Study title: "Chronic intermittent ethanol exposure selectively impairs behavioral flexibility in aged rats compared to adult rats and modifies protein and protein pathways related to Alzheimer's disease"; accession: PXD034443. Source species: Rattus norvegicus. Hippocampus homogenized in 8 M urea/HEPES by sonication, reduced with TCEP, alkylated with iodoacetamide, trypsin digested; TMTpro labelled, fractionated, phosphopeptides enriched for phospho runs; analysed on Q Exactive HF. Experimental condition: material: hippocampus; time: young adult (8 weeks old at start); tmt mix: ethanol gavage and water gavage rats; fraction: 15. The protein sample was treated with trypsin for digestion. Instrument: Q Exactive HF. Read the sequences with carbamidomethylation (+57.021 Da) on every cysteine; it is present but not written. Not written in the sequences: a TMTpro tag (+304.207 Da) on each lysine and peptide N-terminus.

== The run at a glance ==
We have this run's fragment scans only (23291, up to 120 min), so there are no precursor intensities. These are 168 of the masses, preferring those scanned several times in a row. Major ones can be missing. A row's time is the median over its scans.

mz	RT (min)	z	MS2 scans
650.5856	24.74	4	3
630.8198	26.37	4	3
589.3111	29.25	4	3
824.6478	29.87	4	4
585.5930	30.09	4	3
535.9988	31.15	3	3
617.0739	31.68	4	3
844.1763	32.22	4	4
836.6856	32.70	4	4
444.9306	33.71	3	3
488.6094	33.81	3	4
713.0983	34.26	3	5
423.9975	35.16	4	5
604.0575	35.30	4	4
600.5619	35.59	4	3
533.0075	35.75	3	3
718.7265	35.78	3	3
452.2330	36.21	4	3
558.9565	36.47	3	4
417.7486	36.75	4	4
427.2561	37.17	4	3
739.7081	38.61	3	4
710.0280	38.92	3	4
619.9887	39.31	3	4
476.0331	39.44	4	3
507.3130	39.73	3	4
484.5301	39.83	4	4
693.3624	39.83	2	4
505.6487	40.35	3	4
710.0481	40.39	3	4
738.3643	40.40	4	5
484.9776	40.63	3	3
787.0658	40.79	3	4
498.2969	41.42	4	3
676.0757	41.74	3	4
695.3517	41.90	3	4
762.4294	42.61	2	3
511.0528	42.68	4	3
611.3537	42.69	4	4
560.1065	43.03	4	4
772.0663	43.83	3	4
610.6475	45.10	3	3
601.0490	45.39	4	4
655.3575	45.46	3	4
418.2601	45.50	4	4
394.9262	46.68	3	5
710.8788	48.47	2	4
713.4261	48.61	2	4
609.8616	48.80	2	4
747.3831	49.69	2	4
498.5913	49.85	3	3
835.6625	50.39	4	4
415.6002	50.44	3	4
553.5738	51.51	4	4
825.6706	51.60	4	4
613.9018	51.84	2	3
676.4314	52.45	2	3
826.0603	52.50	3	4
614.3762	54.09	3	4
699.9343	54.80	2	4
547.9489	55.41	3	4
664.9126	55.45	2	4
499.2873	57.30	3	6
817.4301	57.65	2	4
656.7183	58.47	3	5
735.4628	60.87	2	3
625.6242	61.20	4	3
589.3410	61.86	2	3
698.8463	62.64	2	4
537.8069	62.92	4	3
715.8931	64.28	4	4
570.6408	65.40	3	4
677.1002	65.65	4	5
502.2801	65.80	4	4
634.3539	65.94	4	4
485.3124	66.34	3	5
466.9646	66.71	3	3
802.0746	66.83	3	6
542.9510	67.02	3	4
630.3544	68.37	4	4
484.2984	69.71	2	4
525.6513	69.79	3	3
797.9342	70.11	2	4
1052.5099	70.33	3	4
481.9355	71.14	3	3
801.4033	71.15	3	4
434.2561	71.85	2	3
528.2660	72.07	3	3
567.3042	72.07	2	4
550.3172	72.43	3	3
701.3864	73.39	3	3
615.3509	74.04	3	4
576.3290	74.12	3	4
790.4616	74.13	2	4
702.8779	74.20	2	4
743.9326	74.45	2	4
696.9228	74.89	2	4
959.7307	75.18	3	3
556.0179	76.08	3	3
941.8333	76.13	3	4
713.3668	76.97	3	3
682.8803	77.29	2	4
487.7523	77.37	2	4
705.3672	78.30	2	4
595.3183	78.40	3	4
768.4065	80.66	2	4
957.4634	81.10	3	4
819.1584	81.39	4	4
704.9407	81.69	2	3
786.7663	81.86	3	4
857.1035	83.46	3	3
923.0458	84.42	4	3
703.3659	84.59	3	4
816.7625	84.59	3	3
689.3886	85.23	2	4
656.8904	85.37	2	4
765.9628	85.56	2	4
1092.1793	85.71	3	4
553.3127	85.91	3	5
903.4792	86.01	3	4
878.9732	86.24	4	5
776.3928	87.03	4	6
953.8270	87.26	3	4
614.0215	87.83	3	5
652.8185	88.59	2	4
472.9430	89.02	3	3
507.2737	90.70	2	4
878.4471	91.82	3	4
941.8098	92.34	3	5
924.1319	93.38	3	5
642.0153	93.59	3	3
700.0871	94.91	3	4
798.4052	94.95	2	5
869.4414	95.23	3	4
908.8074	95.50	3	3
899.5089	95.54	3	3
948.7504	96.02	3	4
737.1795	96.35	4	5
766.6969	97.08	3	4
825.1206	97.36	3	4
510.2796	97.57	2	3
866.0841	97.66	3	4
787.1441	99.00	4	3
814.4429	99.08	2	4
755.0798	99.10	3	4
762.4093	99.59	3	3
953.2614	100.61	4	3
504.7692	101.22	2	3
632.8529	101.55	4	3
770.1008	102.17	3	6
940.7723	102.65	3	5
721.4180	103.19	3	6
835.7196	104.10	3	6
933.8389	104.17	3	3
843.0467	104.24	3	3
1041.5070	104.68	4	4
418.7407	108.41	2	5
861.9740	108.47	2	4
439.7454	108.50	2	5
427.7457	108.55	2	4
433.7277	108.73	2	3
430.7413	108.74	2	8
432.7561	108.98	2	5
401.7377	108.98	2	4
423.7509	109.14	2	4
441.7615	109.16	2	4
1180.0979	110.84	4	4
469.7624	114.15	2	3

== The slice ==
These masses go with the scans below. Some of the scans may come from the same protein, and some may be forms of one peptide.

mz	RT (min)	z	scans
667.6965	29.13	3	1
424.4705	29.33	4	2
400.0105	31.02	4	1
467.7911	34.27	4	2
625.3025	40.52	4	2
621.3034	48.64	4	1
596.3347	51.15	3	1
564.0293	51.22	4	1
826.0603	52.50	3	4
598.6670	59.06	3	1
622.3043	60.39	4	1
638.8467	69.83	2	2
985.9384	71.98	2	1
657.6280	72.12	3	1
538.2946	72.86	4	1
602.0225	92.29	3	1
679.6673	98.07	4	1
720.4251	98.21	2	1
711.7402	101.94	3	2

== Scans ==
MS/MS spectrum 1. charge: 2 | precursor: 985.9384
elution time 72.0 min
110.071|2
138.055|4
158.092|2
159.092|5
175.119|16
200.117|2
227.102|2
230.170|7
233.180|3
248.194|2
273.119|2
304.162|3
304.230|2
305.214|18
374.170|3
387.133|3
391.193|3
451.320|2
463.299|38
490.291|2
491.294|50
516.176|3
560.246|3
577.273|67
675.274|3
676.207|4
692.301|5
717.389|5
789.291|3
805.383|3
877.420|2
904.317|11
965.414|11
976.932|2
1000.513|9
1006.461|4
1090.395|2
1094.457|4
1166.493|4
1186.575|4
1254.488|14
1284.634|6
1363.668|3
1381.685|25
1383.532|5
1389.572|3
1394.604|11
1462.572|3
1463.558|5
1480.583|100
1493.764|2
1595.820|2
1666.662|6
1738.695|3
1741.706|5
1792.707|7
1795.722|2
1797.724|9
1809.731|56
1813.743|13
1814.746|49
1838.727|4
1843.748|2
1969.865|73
Peptide matches:
  WPECECIDWSER, probability 99%
Source protein: Transmembrane protein 50B, isoform CRA_b (Tmem50b, A6JLG5)
Fragment assignments: [(175.119, "y1"), (304.162, "y2"), (391.193, "y3"), (577.273, "y4"), (692.301, "y5"), (805.383, "y6"), (965.414, "y7"), (1094.457, "y8"), (1254.488, "y9"), (1383.532, "y10"), (1480.583, "y11"), (491.294, "b1"), (717.389, "b3"), (877.420, "b4"), (1006.461, "b5"), (1166.493, "b6"), (1394.604, "b8"), (158.092, "y1-NH3"), (374.170, "y3-NH3"), (560.246, "y4-NH3"), (675.274, "y5-NH3"), (1462.572, "y11-H2O"), (1463.558, "y11-NH3"), (463.299, "a1"), (976.932, "prec-H2O 2+"), (227.102, "int(PE)"), (387.133, "int(PEC)"), (516.176, "int(PECE)"), (676.207, "int(PECEC)"), (789.291, "int(PECECI)"), (159.092, "immonium W"), (305.214, "tag ion")]

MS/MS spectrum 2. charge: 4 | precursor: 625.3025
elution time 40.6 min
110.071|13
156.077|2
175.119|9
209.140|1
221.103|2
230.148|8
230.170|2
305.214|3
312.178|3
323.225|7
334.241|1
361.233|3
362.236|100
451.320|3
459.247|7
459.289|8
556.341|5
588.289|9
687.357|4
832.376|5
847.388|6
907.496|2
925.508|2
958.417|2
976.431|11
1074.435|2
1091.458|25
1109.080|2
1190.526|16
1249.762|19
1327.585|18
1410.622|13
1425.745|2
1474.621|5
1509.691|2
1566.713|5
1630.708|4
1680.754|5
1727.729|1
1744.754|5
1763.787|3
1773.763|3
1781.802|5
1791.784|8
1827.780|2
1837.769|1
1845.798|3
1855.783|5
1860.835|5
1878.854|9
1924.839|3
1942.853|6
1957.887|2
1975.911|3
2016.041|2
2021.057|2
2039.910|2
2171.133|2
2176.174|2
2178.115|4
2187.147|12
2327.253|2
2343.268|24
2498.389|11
Peptide matches:
  GPPPTNGVM(+15.99)HVDECVEFHR, probability 99%
Source protein: Cytoplasmic FMR1-interacting protein (Cyfip2, A0A0G2JT63)
Fragment assignments: [(175.119, "y1"), (312.178, "y2"), (459.247, "y3"), (588.289, "y4"), (687.357, "y5"), (847.388, "y6"), (976.431, "y7"), (1091.458, "y8"), (1190.526, "y9"), (1327.585, "y10"), (1474.621, "y11"), (1630.708, "y13"), (1744.754, "y14"), (1845.798, "y15"), (1942.853, "y16"), (362.236, "b1"), (459.289, "b2"), (556.341, "b3"), (925.508, "b7"), (958.417, "y7-H2O"), (1074.435, "y8-NH3"), (1410.622, "y11-CH4SO"), (1509.691, "y12-CH4SO"), (1566.713, "y13-CH4SO"), (1680.754, "y14-CH4SO"), (1727.729, "y14-NH3"), (1781.802, "y15-CH4SO"), (1827.780, "y15-H2O"), (1878.854, "y16-CH4SO"), (1924.839, "y16-H2O"), (1975.911, "y17-CH4SO"), (907.496, "b7-H2O"), (334.241, "a1"), (110.071, "immonium H"), (305.214, "tag ion")]

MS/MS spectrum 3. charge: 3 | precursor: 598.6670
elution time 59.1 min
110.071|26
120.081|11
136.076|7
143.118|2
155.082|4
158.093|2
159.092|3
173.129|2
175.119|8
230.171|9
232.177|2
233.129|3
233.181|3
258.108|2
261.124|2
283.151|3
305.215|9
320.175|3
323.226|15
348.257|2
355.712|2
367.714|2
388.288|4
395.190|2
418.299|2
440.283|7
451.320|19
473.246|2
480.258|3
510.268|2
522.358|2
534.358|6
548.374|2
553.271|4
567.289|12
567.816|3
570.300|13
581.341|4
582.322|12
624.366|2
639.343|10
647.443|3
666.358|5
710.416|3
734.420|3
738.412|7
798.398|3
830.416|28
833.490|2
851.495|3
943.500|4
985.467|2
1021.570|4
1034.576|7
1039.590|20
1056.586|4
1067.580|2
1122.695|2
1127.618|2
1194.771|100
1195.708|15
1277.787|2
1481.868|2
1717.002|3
Peptide matches:
  NYGVIIPYPPSNR, probability 99%
Source protein: Cytoplasmic FMR1-interacting protein (Cyfip2, A0A0G2JT63)
Fragment assignments: [(175.119, "y1"), (473.246, "y4"), (570.300, "y5"), (830.416, "y7"), (943.500, "y8"), (1056.586, "y9"), (582.322, "b2"), (639.343, "b3"), (738.412, "b4"), (851.495, "b5"), (158.093, "y1-NH3"), (553.271, "y5-NH3"), (833.490, "b5-H2O"), (710.416, "a4"), (136.076, "immonium Y"), (305.215, "tag ion")]

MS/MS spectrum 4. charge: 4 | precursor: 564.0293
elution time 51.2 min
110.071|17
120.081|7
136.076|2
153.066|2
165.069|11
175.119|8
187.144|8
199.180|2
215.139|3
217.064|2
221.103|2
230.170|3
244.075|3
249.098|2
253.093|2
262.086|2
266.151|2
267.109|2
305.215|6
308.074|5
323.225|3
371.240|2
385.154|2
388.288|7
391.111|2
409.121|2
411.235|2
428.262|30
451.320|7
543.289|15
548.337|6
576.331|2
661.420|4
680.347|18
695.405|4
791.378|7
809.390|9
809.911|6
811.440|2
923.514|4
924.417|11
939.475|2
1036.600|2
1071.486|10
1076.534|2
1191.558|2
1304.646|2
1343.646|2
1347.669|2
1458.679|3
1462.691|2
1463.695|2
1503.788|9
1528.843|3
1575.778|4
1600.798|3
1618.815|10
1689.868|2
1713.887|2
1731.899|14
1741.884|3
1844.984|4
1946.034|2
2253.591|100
Peptide matches: not identified

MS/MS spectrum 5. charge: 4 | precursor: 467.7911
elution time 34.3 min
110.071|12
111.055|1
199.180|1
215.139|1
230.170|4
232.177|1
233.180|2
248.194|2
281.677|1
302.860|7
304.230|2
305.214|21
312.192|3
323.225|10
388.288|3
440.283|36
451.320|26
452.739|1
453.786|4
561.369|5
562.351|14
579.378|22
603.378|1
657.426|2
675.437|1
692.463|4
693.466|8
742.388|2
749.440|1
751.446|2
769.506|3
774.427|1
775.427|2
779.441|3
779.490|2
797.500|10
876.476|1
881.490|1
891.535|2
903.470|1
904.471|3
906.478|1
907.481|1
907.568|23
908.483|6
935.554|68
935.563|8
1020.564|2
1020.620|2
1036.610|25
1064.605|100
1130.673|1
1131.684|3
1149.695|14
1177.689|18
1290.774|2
Peptide matches: unknown

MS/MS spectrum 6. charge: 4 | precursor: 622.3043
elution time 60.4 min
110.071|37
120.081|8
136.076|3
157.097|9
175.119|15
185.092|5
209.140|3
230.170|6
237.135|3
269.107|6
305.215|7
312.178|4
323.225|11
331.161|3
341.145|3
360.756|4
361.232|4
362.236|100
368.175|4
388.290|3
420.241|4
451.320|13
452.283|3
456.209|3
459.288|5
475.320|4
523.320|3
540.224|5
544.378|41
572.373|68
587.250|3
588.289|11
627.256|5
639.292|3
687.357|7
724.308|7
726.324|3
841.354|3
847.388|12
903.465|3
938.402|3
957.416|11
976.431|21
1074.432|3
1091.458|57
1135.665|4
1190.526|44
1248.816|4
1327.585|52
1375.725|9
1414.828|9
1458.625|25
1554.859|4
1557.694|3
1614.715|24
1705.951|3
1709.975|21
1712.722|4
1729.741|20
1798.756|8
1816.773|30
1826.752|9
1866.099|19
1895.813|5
Peptide matches:
  GPLPSN(+0.98)GVMHVDECVEFHR via the M+1 peak, probability 90%
Source protein: a variant or close relative of Cytoplasmic FMR1-interacting protein (Cyfip2, A0A0G2JT63)
Fragment assignments: [(175.119, "y1"), (312.178, "y2"), (588.289, "y4"), (687.357, "y5"), (847.388, "y6"), (976.431, "y7"), (1091.458, "y8"), (1190.526, "y9"), (1327.585, "y10"), (1458.625, "y11"), (1557.694, "y12"), (1614.715, "y13"), (1729.741, "y14"), (1816.773, "y15"), (957.416, "y16 2+"), (362.236, "b1"), (459.288, "b2"), (572.373, "b3"), (1074.432, "y8-NH3"), (587.250, "y9-NH3 2+"), (1712.722, "y14-NH3"), (1798.756, "y15-H2O"), (1895.813, "y16-H2O"), (544.378, "a3"), (157.097, "int(GV)"), (185.092, "int(PS)"), (209.140, "int(HV-CO)"), (237.135, "int(HV)"), (269.107, "int(MH)"), (368.175, "int(VMH)"), (456.209, "int(PSN(+0.98)GV)"), (110.071, "immonium H"), (120.081, "immonium F"), (305.215, "tag ion")]

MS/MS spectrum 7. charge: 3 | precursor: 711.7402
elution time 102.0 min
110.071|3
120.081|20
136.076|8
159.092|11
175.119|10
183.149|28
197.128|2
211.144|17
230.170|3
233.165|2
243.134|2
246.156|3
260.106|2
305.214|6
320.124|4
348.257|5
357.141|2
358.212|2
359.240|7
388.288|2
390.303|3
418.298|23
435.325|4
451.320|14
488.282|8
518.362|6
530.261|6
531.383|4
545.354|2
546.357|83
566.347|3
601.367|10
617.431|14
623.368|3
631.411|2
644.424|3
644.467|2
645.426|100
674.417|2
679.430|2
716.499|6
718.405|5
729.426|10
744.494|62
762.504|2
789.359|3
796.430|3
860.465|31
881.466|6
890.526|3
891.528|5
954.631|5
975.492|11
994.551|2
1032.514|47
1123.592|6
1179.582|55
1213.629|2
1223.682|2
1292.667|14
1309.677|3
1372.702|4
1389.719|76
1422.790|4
Peptide matches:
  LQVVPLFGDMQIELAR, probability 99%
Source protein: Cytoplasmic FMR1-interacting protein (Cyfip2, A0A0G2JT63)
Fragment assignments: [(175.119, "y1"), (246.156, "y2"), (359.240, "y3"), (488.282, "y4"), (601.367, "y5"), (729.426, "y6"), (860.465, "y7"), (975.492, "y8"), (1032.514, "y9"), (1179.582, "y10"), (1292.667, "y11"), (1389.719, "y12"), (418.298, "b1"), (546.357, "b2"), (645.426, "b3"), (744.494, "b4"), (954.631, "b6"), (1372.702, "y12-NH3"), (390.303, "a1"), (518.362, "a2"), (617.431, "a3"), (716.499, "a4"), (183.149, "int(PL-CO)"), (197.128, "int(VP)"), (211.144, "int(PL)"), (243.134, "int(IE)"), (260.106, "int(MQ)"), (320.124, "int(FGD)"), (358.212, "int(PLF)"), (530.261, "int(PLFGD)"), (120.081, "immonium F"), (305.214, "tag ion")]

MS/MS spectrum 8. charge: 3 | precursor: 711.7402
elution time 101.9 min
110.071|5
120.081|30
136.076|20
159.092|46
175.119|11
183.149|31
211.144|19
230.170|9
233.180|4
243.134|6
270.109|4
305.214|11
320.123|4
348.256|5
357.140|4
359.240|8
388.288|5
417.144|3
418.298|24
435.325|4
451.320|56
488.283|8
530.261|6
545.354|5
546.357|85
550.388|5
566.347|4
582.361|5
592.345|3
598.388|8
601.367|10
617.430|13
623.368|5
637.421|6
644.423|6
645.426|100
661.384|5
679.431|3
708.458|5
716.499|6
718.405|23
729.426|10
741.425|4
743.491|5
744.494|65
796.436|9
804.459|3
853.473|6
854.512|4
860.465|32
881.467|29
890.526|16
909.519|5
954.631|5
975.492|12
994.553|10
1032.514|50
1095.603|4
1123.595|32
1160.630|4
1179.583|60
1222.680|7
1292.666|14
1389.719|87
The same precursor as scan 7 and at about the same time. Recurring here: that scan's y5, y6, y7, y8, y9, y10, y11 and y12.
Peptide matches:
  LQVVPLFGDMQIELAR, probability 99%
Source protein: Cytoplasmic FMR1-interacting protein (Cyfip2, A0A0G2JT63)
Fragment assignments: [(175.119, "y1"), (359.240, "y3"), (488.283, "y4"), (601.367, "y5"), (729.426, "y6"), (860.465, "y7"), (975.492, "y8"), (1032.514, "y9"), (1179.583, "y10"), (1292.666, "y11"), (1389.719, "y12"), (418.298, "b1"), (546.357, "b2"), (645.426, "b3"), (744.494, "b4"), (954.631, "b6"), (617.430, "a3"), (716.499, "a4"), (183.149, "int(PL-CO)"), (211.144, "int(PL)"), (243.134, "int(IE)"), (320.123, "int(FGD)"), (530.261, "int(PLFGD)"), (120.081, "immonium F"), (305.214, "tag ion")]

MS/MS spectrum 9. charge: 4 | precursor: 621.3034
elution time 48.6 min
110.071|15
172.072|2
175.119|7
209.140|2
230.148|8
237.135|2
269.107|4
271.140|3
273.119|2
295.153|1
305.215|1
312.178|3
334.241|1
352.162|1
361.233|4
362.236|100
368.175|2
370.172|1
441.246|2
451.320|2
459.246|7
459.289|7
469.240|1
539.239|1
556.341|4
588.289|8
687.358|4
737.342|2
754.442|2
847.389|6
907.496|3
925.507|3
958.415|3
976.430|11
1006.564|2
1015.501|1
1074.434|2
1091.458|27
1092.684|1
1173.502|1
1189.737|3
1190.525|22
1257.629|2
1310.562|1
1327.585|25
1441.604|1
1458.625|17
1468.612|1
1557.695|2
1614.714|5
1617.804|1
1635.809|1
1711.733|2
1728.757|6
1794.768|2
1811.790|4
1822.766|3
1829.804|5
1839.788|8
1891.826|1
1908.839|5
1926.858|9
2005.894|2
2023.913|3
Relative to scan 2, this peptide measures about 16.00 Da lighter. Shared peaks include that scan's y3, y4, y5, y6, y7, y8, y9 and y10. Shifted by that mass: that scan's y11 to 1458.625, y13 to 1614.714, y14 to 1728.757, y15 to 1829.804, y16 to 1926.858.
Peptide matches:
  GPPPTNGVMHVDECVEFHR, probability 99%
Source protein: Cytoplasmic FMR1-interacting protein (Cyfip2, A0A0G2JT63)
Fragment assignments: [(175.119, "y1"), (312.178, "y2"), (459.246, "y3"), (588.289, "y4"), (687.358, "y5"), (847.389, "y6"), (976.430, "y7"), (1091.458, "y8"), (1190.525, "y9"), (1327.585, "y10"), (1458.625, "y11"), (1557.695, "y12"), (1614.714, "y13"), (1728.757, "y14"), (1829.804, "y15"), (1926.858, "y16"), (2023.913, "y17"), (362.236, "b1"), (459.289, "b2"), (556.341, "b3"), (754.442, "b5"), (925.507, "b7"), (1635.809, "b13"), (295.153, "y2-NH3"), (958.415, "y7-H2O"), (1074.434, "y8-NH3"), (1173.502, "y9-NH3"), (1310.562, "y10-NH3"), (1441.604, "y11-NH3"), (1711.733, "y14-NH3"), (1811.790, "y15-H2O"), (1908.839, "y16-H2O"), (2005.894, "y17-H2O"), (907.496, "b7-H2O"), (1006.564, "b8-H2O"), (1617.804, "b13-H2O"), (334.241, "a1"), (172.072, "int(NG)"), (209.140, "int(HV-CO)"), (237.135, "int(HV)"), (269.107, "int(MH)"), (271.140, "int(NGV)"), (273.119, "int(TNG)"), (352.162, "int(HVD)"), (368.175, "int(VMH)"), (370.172, "int(PTNG)"), (469.240, "int(PTNGV)"), (110.071, "immonium H"), (305.215, "tag ion")]

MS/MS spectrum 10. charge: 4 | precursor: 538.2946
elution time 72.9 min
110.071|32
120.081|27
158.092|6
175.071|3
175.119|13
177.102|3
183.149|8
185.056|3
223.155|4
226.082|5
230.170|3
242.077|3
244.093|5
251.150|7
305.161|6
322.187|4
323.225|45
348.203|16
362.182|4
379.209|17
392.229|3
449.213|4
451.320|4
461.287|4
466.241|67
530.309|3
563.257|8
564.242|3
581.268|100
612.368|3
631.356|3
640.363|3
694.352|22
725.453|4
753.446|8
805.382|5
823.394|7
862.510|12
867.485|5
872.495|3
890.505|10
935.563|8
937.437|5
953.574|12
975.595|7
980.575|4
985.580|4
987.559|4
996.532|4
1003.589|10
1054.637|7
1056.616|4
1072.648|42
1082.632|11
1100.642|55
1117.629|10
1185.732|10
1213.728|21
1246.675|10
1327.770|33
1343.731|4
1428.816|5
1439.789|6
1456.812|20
Peptide matches:
  PLHISTFINELDSGFR, probability 99%
Source protein: Translin (Tsn, E9PT79)
Fragment assignments: [(175.119, "y1"), (322.187, "y2"), (379.209, "y3"), (466.241, "y4"), (581.268, "y5"), (694.352, "y6"), (823.394, "y7"), (937.437, "y8"), (953.574, "b6"), (1100.642, "b7"), (1213.728, "b8"), (1327.770, "b9"), (1456.812, "b10"), (158.092, "y1-NH3"), (305.161, "y2-NH3"), (362.182, "y3-NH3"), (449.213, "y4-NH3"), (563.257, "y5-H2O"), (564.242, "y5-NH3"), (805.382, "y7-H2O"), (935.563, "b6-H2O"), (1082.632, "b7-H2O"), (1439.789, "b10-NH3"), (1072.648, "a7"), (1185.732, "a8"), (1428.816, "a10"), (223.155, "int(LH-CO)"), (226.082, "int(NE-H2O)"), (244.093, "int(NE)"), (251.150, "int(LH)"), (110.071, "immonium H"), (120.081, "immonium F")]

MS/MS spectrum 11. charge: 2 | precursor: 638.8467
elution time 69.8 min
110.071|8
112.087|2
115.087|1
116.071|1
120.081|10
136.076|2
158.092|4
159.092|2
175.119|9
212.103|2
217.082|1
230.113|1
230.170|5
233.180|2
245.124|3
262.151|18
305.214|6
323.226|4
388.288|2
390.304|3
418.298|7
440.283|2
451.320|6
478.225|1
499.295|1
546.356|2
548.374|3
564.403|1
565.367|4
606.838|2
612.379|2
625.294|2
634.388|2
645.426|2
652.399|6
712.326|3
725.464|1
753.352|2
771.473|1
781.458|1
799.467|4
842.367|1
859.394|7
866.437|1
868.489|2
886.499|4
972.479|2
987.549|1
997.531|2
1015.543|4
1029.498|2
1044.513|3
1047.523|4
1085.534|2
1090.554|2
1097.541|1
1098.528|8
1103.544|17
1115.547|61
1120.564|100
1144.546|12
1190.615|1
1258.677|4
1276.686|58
Peptide matches:
  LFSFSESR, probability 99%
Source protein: Dedicator of cyto-kinesis 3 (Dock3, F1M4N6)
Fragment assignments: [(175.119, "y1"), (262.151, "y2"), (478.225, "y4"), (625.294, "y5"), (712.326, "y6"), (859.394, "y7"), (418.298, "b1"), (565.367, "b2"), (652.399, "b3"), (799.467, "b4"), (886.499, "b5"), (1015.543, "b6"), (158.092, "y1-NH3"), (245.124, "y2-NH3"), (842.367, "y7-NH3"), (634.388, "b3-H2O"), (781.458, "b4-H2O"), (868.489, "b5-H2O"), (997.531, "b6-H2O"), (390.304, "a1"), (771.473, "a4"), (987.549, "a6"), (1276.686, "prec"), (112.087, "immonium R-NH3"), (120.081, "immonium F"), (305.214, "tag ion")]

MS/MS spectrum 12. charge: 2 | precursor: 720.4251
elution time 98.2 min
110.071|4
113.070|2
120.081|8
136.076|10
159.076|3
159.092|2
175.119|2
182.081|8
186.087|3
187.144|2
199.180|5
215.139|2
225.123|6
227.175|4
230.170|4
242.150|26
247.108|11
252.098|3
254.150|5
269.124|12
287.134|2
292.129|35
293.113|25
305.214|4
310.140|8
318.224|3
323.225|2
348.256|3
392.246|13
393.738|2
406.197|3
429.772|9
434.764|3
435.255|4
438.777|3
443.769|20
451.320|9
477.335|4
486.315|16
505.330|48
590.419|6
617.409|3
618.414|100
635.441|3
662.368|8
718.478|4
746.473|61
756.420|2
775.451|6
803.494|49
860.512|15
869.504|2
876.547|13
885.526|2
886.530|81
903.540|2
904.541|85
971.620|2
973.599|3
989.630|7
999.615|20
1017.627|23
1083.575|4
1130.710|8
Peptide matches:
  SLLQGTILQY, probability 99%
Source protein: Cytoplasmic FMR1-interacting protein (Cyfip2, A0A0G2JT63)
Fragment assignments: [(182.081, "y1"), (310.140, "y2"), (392.246, "b1"), (505.330, "b2"), (618.414, "b3"), (746.473, "b4"), (803.494, "b5"), (904.541, "b6"), (1017.627, "b7"), (1130.710, "b8"), (292.129, "y2-H2O"), (293.113, "y2-NH3"), (406.197, "y3-NH3"), (886.530, "b6-H2O"), (999.615, "b7-H2O"), (477.335, "a2"), (590.419, "a3"), (718.478, "a4"), (876.547, "a6"), (989.630, "a7"), (159.076, "int(GT)"), (186.087, "int(QG)"), (187.144, "int(TI-CO)"), (199.180, "int(LL-CO)"), (215.139, "int(TI)"), (227.175, "int(LL)"), (242.150, "int(LQ)"), (269.124, "int(QGT-H2O)"), (287.134, "int(QGT)"), (136.076, "immonium Y"), (305.214, "tag ion")]

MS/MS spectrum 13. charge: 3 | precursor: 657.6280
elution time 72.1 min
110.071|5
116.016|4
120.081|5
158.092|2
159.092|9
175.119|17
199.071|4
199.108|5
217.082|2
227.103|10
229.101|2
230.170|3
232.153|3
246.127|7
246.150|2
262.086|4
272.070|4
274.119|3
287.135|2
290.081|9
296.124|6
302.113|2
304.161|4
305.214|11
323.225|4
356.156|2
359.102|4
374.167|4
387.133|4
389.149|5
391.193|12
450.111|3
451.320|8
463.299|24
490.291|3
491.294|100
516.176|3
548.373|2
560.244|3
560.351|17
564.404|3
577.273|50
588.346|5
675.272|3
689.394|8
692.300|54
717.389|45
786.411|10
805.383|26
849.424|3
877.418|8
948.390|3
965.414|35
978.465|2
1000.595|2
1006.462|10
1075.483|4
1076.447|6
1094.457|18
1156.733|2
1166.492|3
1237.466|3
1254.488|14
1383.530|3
Same neutral mass as scan 1, at another charge and at about the same time. Shared peaks include scan 1's y3, y4, y5, y6, y7, y8, y9 and y10.
Peptide matches:
  WPECECIDWSER, probability 99%
Source protein: Transmembrane protein 50B, isoform CRA_b (Tmem50b, A6JLG5)
Fragment assignments: [(175.119, "y1"), (304.161, "y2"), (391.193, "y3"), (577.273, "y4"), (692.300, "y5"), (805.383, "y6"), (965.414, "y7"), (1094.457, "y8"), (1254.488, "y9"), (1383.530, "y10"), (491.294, "b1"), (588.346, "b2"), (717.389, "b3"), (877.418, "b4"), (1006.462, "b5"), (1166.492, "b6"), (158.092, "y1-NH3"), (287.135, "y2-NH3"), (374.167, "y3-NH3"), (560.244, "y4-NH3"), (675.272, "y5-NH3"), (948.390, "y7-NH3"), (1076.447, "y8-H2O"), (1237.466, "y9-NH3"), (463.299, "a1"), (560.351, "a2"), (689.394, "a3"), (849.424, "a4"), (978.465, "a5"), (199.071, "int(SE-H2O)"), (199.108, "int(PE-CO)"), (217.082, "int(SE)"), (227.103, "int(PE)"), (246.127, "int(CI-CO)"), (262.086, "int(EC-CO)"), (272.070, "int(EC-H2O)"), (274.119, "int(CI)"), (290.081, "int(EC)"), (302.113, "int(DW)"), (387.133, "int(PEC)"), (389.149, "int(CID)"), (450.111, "int(CEC)"), (516.176, "int(PECE)"), (159.092, "immonium W"), (305.214, "tag ion")]

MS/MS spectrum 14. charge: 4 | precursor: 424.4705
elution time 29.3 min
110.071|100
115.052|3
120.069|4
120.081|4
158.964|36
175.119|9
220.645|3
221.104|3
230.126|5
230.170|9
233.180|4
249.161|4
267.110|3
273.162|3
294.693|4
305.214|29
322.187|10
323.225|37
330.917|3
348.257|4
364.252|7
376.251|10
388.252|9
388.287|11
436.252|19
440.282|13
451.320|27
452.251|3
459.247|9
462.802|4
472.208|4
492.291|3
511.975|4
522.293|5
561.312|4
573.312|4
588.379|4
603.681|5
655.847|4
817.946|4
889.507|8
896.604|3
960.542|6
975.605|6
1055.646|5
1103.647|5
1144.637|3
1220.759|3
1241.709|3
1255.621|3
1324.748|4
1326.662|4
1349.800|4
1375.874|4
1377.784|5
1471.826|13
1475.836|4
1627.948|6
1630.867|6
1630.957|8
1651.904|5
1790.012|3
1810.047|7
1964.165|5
Peptide matches:
  AIRDEAM(+15.99)EHFR, probability 99%
Source protein: Complex I intermediate-associated protein 30, mitochondrial (Ndufaf1, A6HPG9)
Fragment assignments: [(175.119, "y1"), (322.187, "y2"), (459.247, "y3"), (230.126, "y3 2+"), (376.251, "b1"), (323.225, "b3 2+"), (889.507, "b5"), (960.542, "b6"), (1255.621, "y10-CH4SO"), (436.252, "b5-H2O 2+"), (348.257, "a1"), (110.071, "immonium H"), (120.081, "immonium F"), (305.214, "tag ion")]

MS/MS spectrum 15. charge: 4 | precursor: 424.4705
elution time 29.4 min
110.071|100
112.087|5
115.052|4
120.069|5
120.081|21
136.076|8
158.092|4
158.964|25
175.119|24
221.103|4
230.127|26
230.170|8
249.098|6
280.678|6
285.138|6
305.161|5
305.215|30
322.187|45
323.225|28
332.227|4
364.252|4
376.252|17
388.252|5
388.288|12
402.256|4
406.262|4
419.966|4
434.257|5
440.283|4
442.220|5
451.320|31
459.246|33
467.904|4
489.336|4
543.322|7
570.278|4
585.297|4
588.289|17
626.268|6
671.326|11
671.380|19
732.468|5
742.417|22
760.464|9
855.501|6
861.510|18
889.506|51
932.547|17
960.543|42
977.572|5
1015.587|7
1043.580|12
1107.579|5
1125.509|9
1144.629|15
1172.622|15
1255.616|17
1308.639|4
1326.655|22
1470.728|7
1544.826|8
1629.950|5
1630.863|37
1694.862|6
The same precursor as scan 14 and at about the same time. Recurring here: scan 14's b1, b3 2+, b5, b6, y1, y2, y3 and y3 2+.
Peptide matches:
  AIRDEAM(+15.99)EHFR, probability 99%
Source protein: Complex I intermediate-associated protein 30, mitochondrial (Ndufaf1, A6HPG9)
Fragment assignments: [(175.119, "y1"), (322.187, "y2"), (459.246, "y3"), (230.127, "y3 2+"), (588.289, "y4"), (376.252, "b1"), (489.336, "b2"), (323.225, "b3 2+"), (760.464, "b4"), (889.506, "b5"), (960.543, "b6"), (1107.579, "b7"), (158.092, "y1-NH3"), (305.161, "y2-NH3"), (442.220, "y3-NH3"), (570.278, "y4-H2O"), (671.326, "y5-CH4SO"), (1255.616, "y10-CH4SO"), (1043.580, "b7-CH4SO"), (1172.622, "b8-CH4SO"), (732.468, "a4"), (861.510, "a5"), (932.547, "a6"), (419.966, "prec-H2O 4+"), (1694.862, "prec"), (110.071, "immonium H"), (112.087, "immonium R-NH3"), (120.081, "immonium F"), (305.215, "tag ion")]

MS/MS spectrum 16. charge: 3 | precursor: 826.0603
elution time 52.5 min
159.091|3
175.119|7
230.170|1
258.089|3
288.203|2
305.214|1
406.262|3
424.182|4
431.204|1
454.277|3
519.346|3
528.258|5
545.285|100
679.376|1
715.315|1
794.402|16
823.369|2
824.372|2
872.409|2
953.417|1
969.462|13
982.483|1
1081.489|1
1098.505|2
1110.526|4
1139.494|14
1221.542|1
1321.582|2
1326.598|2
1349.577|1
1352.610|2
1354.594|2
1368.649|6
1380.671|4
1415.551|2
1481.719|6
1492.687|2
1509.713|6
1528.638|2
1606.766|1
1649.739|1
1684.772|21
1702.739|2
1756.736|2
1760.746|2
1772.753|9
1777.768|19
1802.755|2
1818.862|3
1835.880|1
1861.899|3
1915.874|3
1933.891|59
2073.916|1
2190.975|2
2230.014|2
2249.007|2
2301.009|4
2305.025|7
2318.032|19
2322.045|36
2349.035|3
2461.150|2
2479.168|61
Peptide matches:
  TICDWEGGREPPNDPCLR, probability 90%
Source protein: Cytoplasmic FMR1-interacting protein (Cyfip2, A0A0G2JT63)
Fragment assignments: [(175.119, "y1"), (288.203, "y2"), (545.285, "y4"), (406.262, "b1"), (519.346, "b2"), (679.376, "b3"), (794.402, "b4"), (431.204, "y3-NH3"), (528.258, "y4-NH3"), (424.182, "int(PPND)"), (159.091, "immonium W"), (305.214, "tag ion")]

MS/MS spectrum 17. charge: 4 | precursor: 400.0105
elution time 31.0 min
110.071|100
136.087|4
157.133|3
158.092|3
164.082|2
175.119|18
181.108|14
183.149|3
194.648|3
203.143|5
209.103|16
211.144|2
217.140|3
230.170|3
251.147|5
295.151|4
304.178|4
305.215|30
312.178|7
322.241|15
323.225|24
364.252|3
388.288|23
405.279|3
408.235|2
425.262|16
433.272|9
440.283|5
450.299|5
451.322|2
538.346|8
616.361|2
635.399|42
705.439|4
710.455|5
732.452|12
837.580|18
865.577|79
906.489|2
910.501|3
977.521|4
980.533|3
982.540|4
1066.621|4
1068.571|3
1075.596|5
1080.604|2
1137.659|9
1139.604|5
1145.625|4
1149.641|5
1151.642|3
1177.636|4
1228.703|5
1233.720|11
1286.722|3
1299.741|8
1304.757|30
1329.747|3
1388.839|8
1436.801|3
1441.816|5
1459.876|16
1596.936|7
Peptide matches:
  QKPPIIHR, probability 99%
Source protein: Cyclin-G-associated kinase (Gak, P97874)
Fragment assignments: [(175.119, "y1"), (312.178, "y2"), (425.262, "y3"), (538.346, "y4"), (635.399, "y5"), (732.452, "y6"), (433.272, "b1"), (865.577, "b2"), (158.092, "y1-NH3"), (295.151, "y2-NH3"), (408.235, "y3-NH3"), (405.279, "a1"), (837.580, "a2"), (183.149, "int(PI-CO)"), (211.144, "int(PI)"), (110.071, "immonium H"), (305.215, "tag ion")]

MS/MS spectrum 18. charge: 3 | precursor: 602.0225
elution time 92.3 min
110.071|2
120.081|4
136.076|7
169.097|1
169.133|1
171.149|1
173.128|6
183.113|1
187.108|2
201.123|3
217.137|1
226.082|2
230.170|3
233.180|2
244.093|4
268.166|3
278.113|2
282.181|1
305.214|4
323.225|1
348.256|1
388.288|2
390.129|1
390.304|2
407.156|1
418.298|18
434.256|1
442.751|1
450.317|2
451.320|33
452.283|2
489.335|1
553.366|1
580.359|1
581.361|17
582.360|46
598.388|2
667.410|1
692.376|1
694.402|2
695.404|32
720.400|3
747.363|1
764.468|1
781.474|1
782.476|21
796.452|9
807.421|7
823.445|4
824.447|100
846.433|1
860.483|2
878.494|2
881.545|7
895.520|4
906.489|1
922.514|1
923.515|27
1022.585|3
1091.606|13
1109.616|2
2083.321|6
Peptide matches:
  LYNEVVSLMK, probability 99%
Source protein: Lysosomal acid lipase/cholesteryl ester hydrolase (Lipa, Q64194)
Fragment assignments: [(451.320, "y1"), (582.360, "y2"), (782.476, "y4"), (881.545, "y5"), (418.298, "b1"), (581.361, "b2"), (695.404, "b3"), (824.447, "b4"), (923.515, "b5"), (1022.585, "b6"), (1109.616, "b7"), (764.468, "y4-H2O"), (807.421, "b4-NH3"), (906.489, "b5-NH3"), (1091.606, "b7-H2O"), (390.304, "a1"), (553.366, "a2"), (667.410, "a3"), (796.452, "a4"), (895.520, "a5"), (169.097, "int(VS-H2O)"), (173.128, "int(SL-CO)"), (183.113, "int(SL-H2O)"), (187.108, "int(VS)"), (201.123, "int(SL)"), (226.082, "int(NE-H2O)"), (244.093, "int(NE)"), (278.113, "int(YN)"), (407.156, "int(YNE)"), (136.076, "immonium Y"), (305.214, "tag ion")]

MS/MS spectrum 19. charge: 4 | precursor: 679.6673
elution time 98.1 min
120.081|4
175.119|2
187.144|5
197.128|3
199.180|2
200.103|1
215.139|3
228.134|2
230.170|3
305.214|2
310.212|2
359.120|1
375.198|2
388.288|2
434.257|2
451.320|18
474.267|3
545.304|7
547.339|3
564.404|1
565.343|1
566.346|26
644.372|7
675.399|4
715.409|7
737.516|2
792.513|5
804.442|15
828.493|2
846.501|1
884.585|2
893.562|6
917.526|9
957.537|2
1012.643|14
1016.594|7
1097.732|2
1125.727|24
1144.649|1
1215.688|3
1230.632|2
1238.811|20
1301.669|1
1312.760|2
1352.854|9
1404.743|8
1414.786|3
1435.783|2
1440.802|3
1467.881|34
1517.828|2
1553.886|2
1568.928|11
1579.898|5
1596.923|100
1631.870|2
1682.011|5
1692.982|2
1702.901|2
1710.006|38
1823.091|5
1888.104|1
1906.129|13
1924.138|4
Peptide matches:
  KFQILNDEIITILDK, probability 99%
Source protein: a variant or close relative of Cytoplasmic FMR1-interacting protein (Cyfip2, A0A0G2JT63)
Fragment assignments: [(451.320, "y1"), (566.346, "y2"), (792.513, "y4"), (893.562, "y5"), (737.516, "b1"), (884.585, "b2"), (1012.643, "b3"), (1125.727, "b4"), (1238.811, "b5"), (1352.854, "b6"), (1467.881, "b7"), (1596.923, "b8"), (1710.006, "b9"), (1823.091, "b10"), (1924.138, "b11"), (1579.898, "b8-NH3"), (1692.982, "b9-NH3"), (846.501, "b9-H2O 2+"), (1906.129, "b11-H2O"), (1097.732, "a4"), (1568.928, "a8"), (1682.011, "a9"), (187.144, "int(IT-CO)"), (197.128, "int(IT-H2O)"), (215.139, "int(IT)"), (228.134, "int(LN)"), (359.120, "int(NDE)"), (120.081, "immonium F"), (305.214, "tag ion")]

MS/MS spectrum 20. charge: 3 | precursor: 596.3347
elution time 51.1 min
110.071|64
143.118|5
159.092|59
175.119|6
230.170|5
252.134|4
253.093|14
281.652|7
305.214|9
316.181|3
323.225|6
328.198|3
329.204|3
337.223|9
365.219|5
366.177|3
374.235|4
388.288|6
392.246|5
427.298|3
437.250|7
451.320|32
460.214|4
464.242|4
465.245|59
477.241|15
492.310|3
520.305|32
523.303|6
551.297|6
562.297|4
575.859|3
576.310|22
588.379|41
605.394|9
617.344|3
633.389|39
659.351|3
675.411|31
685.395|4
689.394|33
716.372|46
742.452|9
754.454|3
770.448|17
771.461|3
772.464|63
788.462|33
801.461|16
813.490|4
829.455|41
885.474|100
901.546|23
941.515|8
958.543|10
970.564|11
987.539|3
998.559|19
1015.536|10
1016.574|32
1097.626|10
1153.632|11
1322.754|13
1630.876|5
Peptide matches:
  CPPGIWPSHK, probability 99%
Source protein: Cyclin-G-associated kinase (Gak, P97874)
Fragment assignments: [(451.320, "y1"), (588.379, "y2"), (675.411, "y3"), (772.464, "y4"), (958.543, "y5"), (1322.754, "y9"), (465.245, "b1"), (562.297, "b2"), (659.351, "b3"), (716.372, "b4"), (829.455, "b5"), (1015.536, "b6"), (329.204, "y3-H2O 2+"), (754.454, "y4-H2O"), (941.515, "y5-NH3"), (437.250, "a1"), (801.461, "a5"), (987.539, "a6"), (252.134, "int(PPG)"), (365.219, "int(PPGI)"), (551.297, "int(PPGIW)"), (110.071, "immonium H"), (159.092, "immonium W"), (305.214, "tag ion")]

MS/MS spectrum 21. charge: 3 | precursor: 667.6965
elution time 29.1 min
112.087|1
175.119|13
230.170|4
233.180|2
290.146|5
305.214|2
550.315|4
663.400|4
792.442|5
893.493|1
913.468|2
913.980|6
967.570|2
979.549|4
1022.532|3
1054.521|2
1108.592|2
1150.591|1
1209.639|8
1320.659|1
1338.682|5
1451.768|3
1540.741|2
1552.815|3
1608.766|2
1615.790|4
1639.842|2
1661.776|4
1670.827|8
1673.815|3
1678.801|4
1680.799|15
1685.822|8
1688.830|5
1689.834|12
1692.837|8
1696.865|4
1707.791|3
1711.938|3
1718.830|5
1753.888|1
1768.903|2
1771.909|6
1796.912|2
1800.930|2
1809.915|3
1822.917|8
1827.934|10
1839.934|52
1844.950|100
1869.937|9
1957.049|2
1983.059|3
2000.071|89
Peptide matches:
  GSTIETEQKEDR, probability 99%
Source protein: ENAH, actin regulator (Enah, A0A8I6GMP8)
Fragment assignments: [(175.119, "y1"), (290.146, "y2"), (979.549, "y5"), (1108.592, "y6"), (1209.639, "y7"), (1338.682, "y8"), (1451.768, "y9"), (1552.815, "y10"), (1639.842, "y11"), (550.315, "b3"), (663.400, "b4"), (792.442, "b5"), (893.493, "b6"), (1022.532, "b7"), (1150.591, "b8"), (1711.938, "b10"), (913.980, "b11 2+"), (112.087, "immonium R-NH3"), (305.214, "tag ion")]

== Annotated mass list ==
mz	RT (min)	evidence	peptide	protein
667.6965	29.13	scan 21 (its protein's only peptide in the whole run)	GSTIETEQKEDR	Enah (rests on one peptide)
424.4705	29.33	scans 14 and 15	AIRDEAM(+15.99)EHFR	Ndufaf1
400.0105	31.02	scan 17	QKPPIIHR	Gak
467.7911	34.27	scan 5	unlabelled	-
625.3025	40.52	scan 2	GPPPTNGVM(+15.99)HVDECVEFHR	Cyfip2
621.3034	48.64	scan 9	GPPPTNGVMHVDECVEFHR	Cyfip2
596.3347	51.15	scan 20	CPPGIWPSHK	Gak
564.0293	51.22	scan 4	unlabelled	-
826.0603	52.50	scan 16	TICDWEGGREPPNDPCLR	Cyfip2
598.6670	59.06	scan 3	NYGVIIPYPPSNR	Cyfip2
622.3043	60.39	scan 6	GPLPSN(+0.98)GVMHVDECVEFHR via the M+1 peak	a variant or close relative of Cyfip2
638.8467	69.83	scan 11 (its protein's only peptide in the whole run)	LFSFSESR	Dock3 (rests on one peptide)
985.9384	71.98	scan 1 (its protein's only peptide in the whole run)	WPECECIDWSER	Tmem50b (rests on one peptide)
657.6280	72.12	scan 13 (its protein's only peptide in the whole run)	WPECECIDWSER	Tmem50b (rests on one peptide)
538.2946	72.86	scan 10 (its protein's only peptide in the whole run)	PLHISTFINELDSGFR	Tsn (rests on one peptide)
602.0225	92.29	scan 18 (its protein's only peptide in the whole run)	LYNEVVSLMK	Lipa (rests on one peptide)
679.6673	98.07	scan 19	KFQILNDEIITILDK	a variant or close relative of Cyfip2
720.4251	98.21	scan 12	SLLQGTILQY	Cyfip2
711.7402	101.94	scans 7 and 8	LQVVPLFGDMQIELAR	Cyfip2

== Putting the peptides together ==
- Scans 2, 3, 6, 7, 8, 9, 12, 16 and 19: 7 peptides of Cytoplasmic FMR1-interacting protein (Cyfip2, A0A0G2JT63) or of its close relatives.
- Scans 17 and 20: 2 peptides of Cyclin-G-associated kinase (Gak, P97874). These scans cover residues 165-172 and 542-551 of its 1305 residues.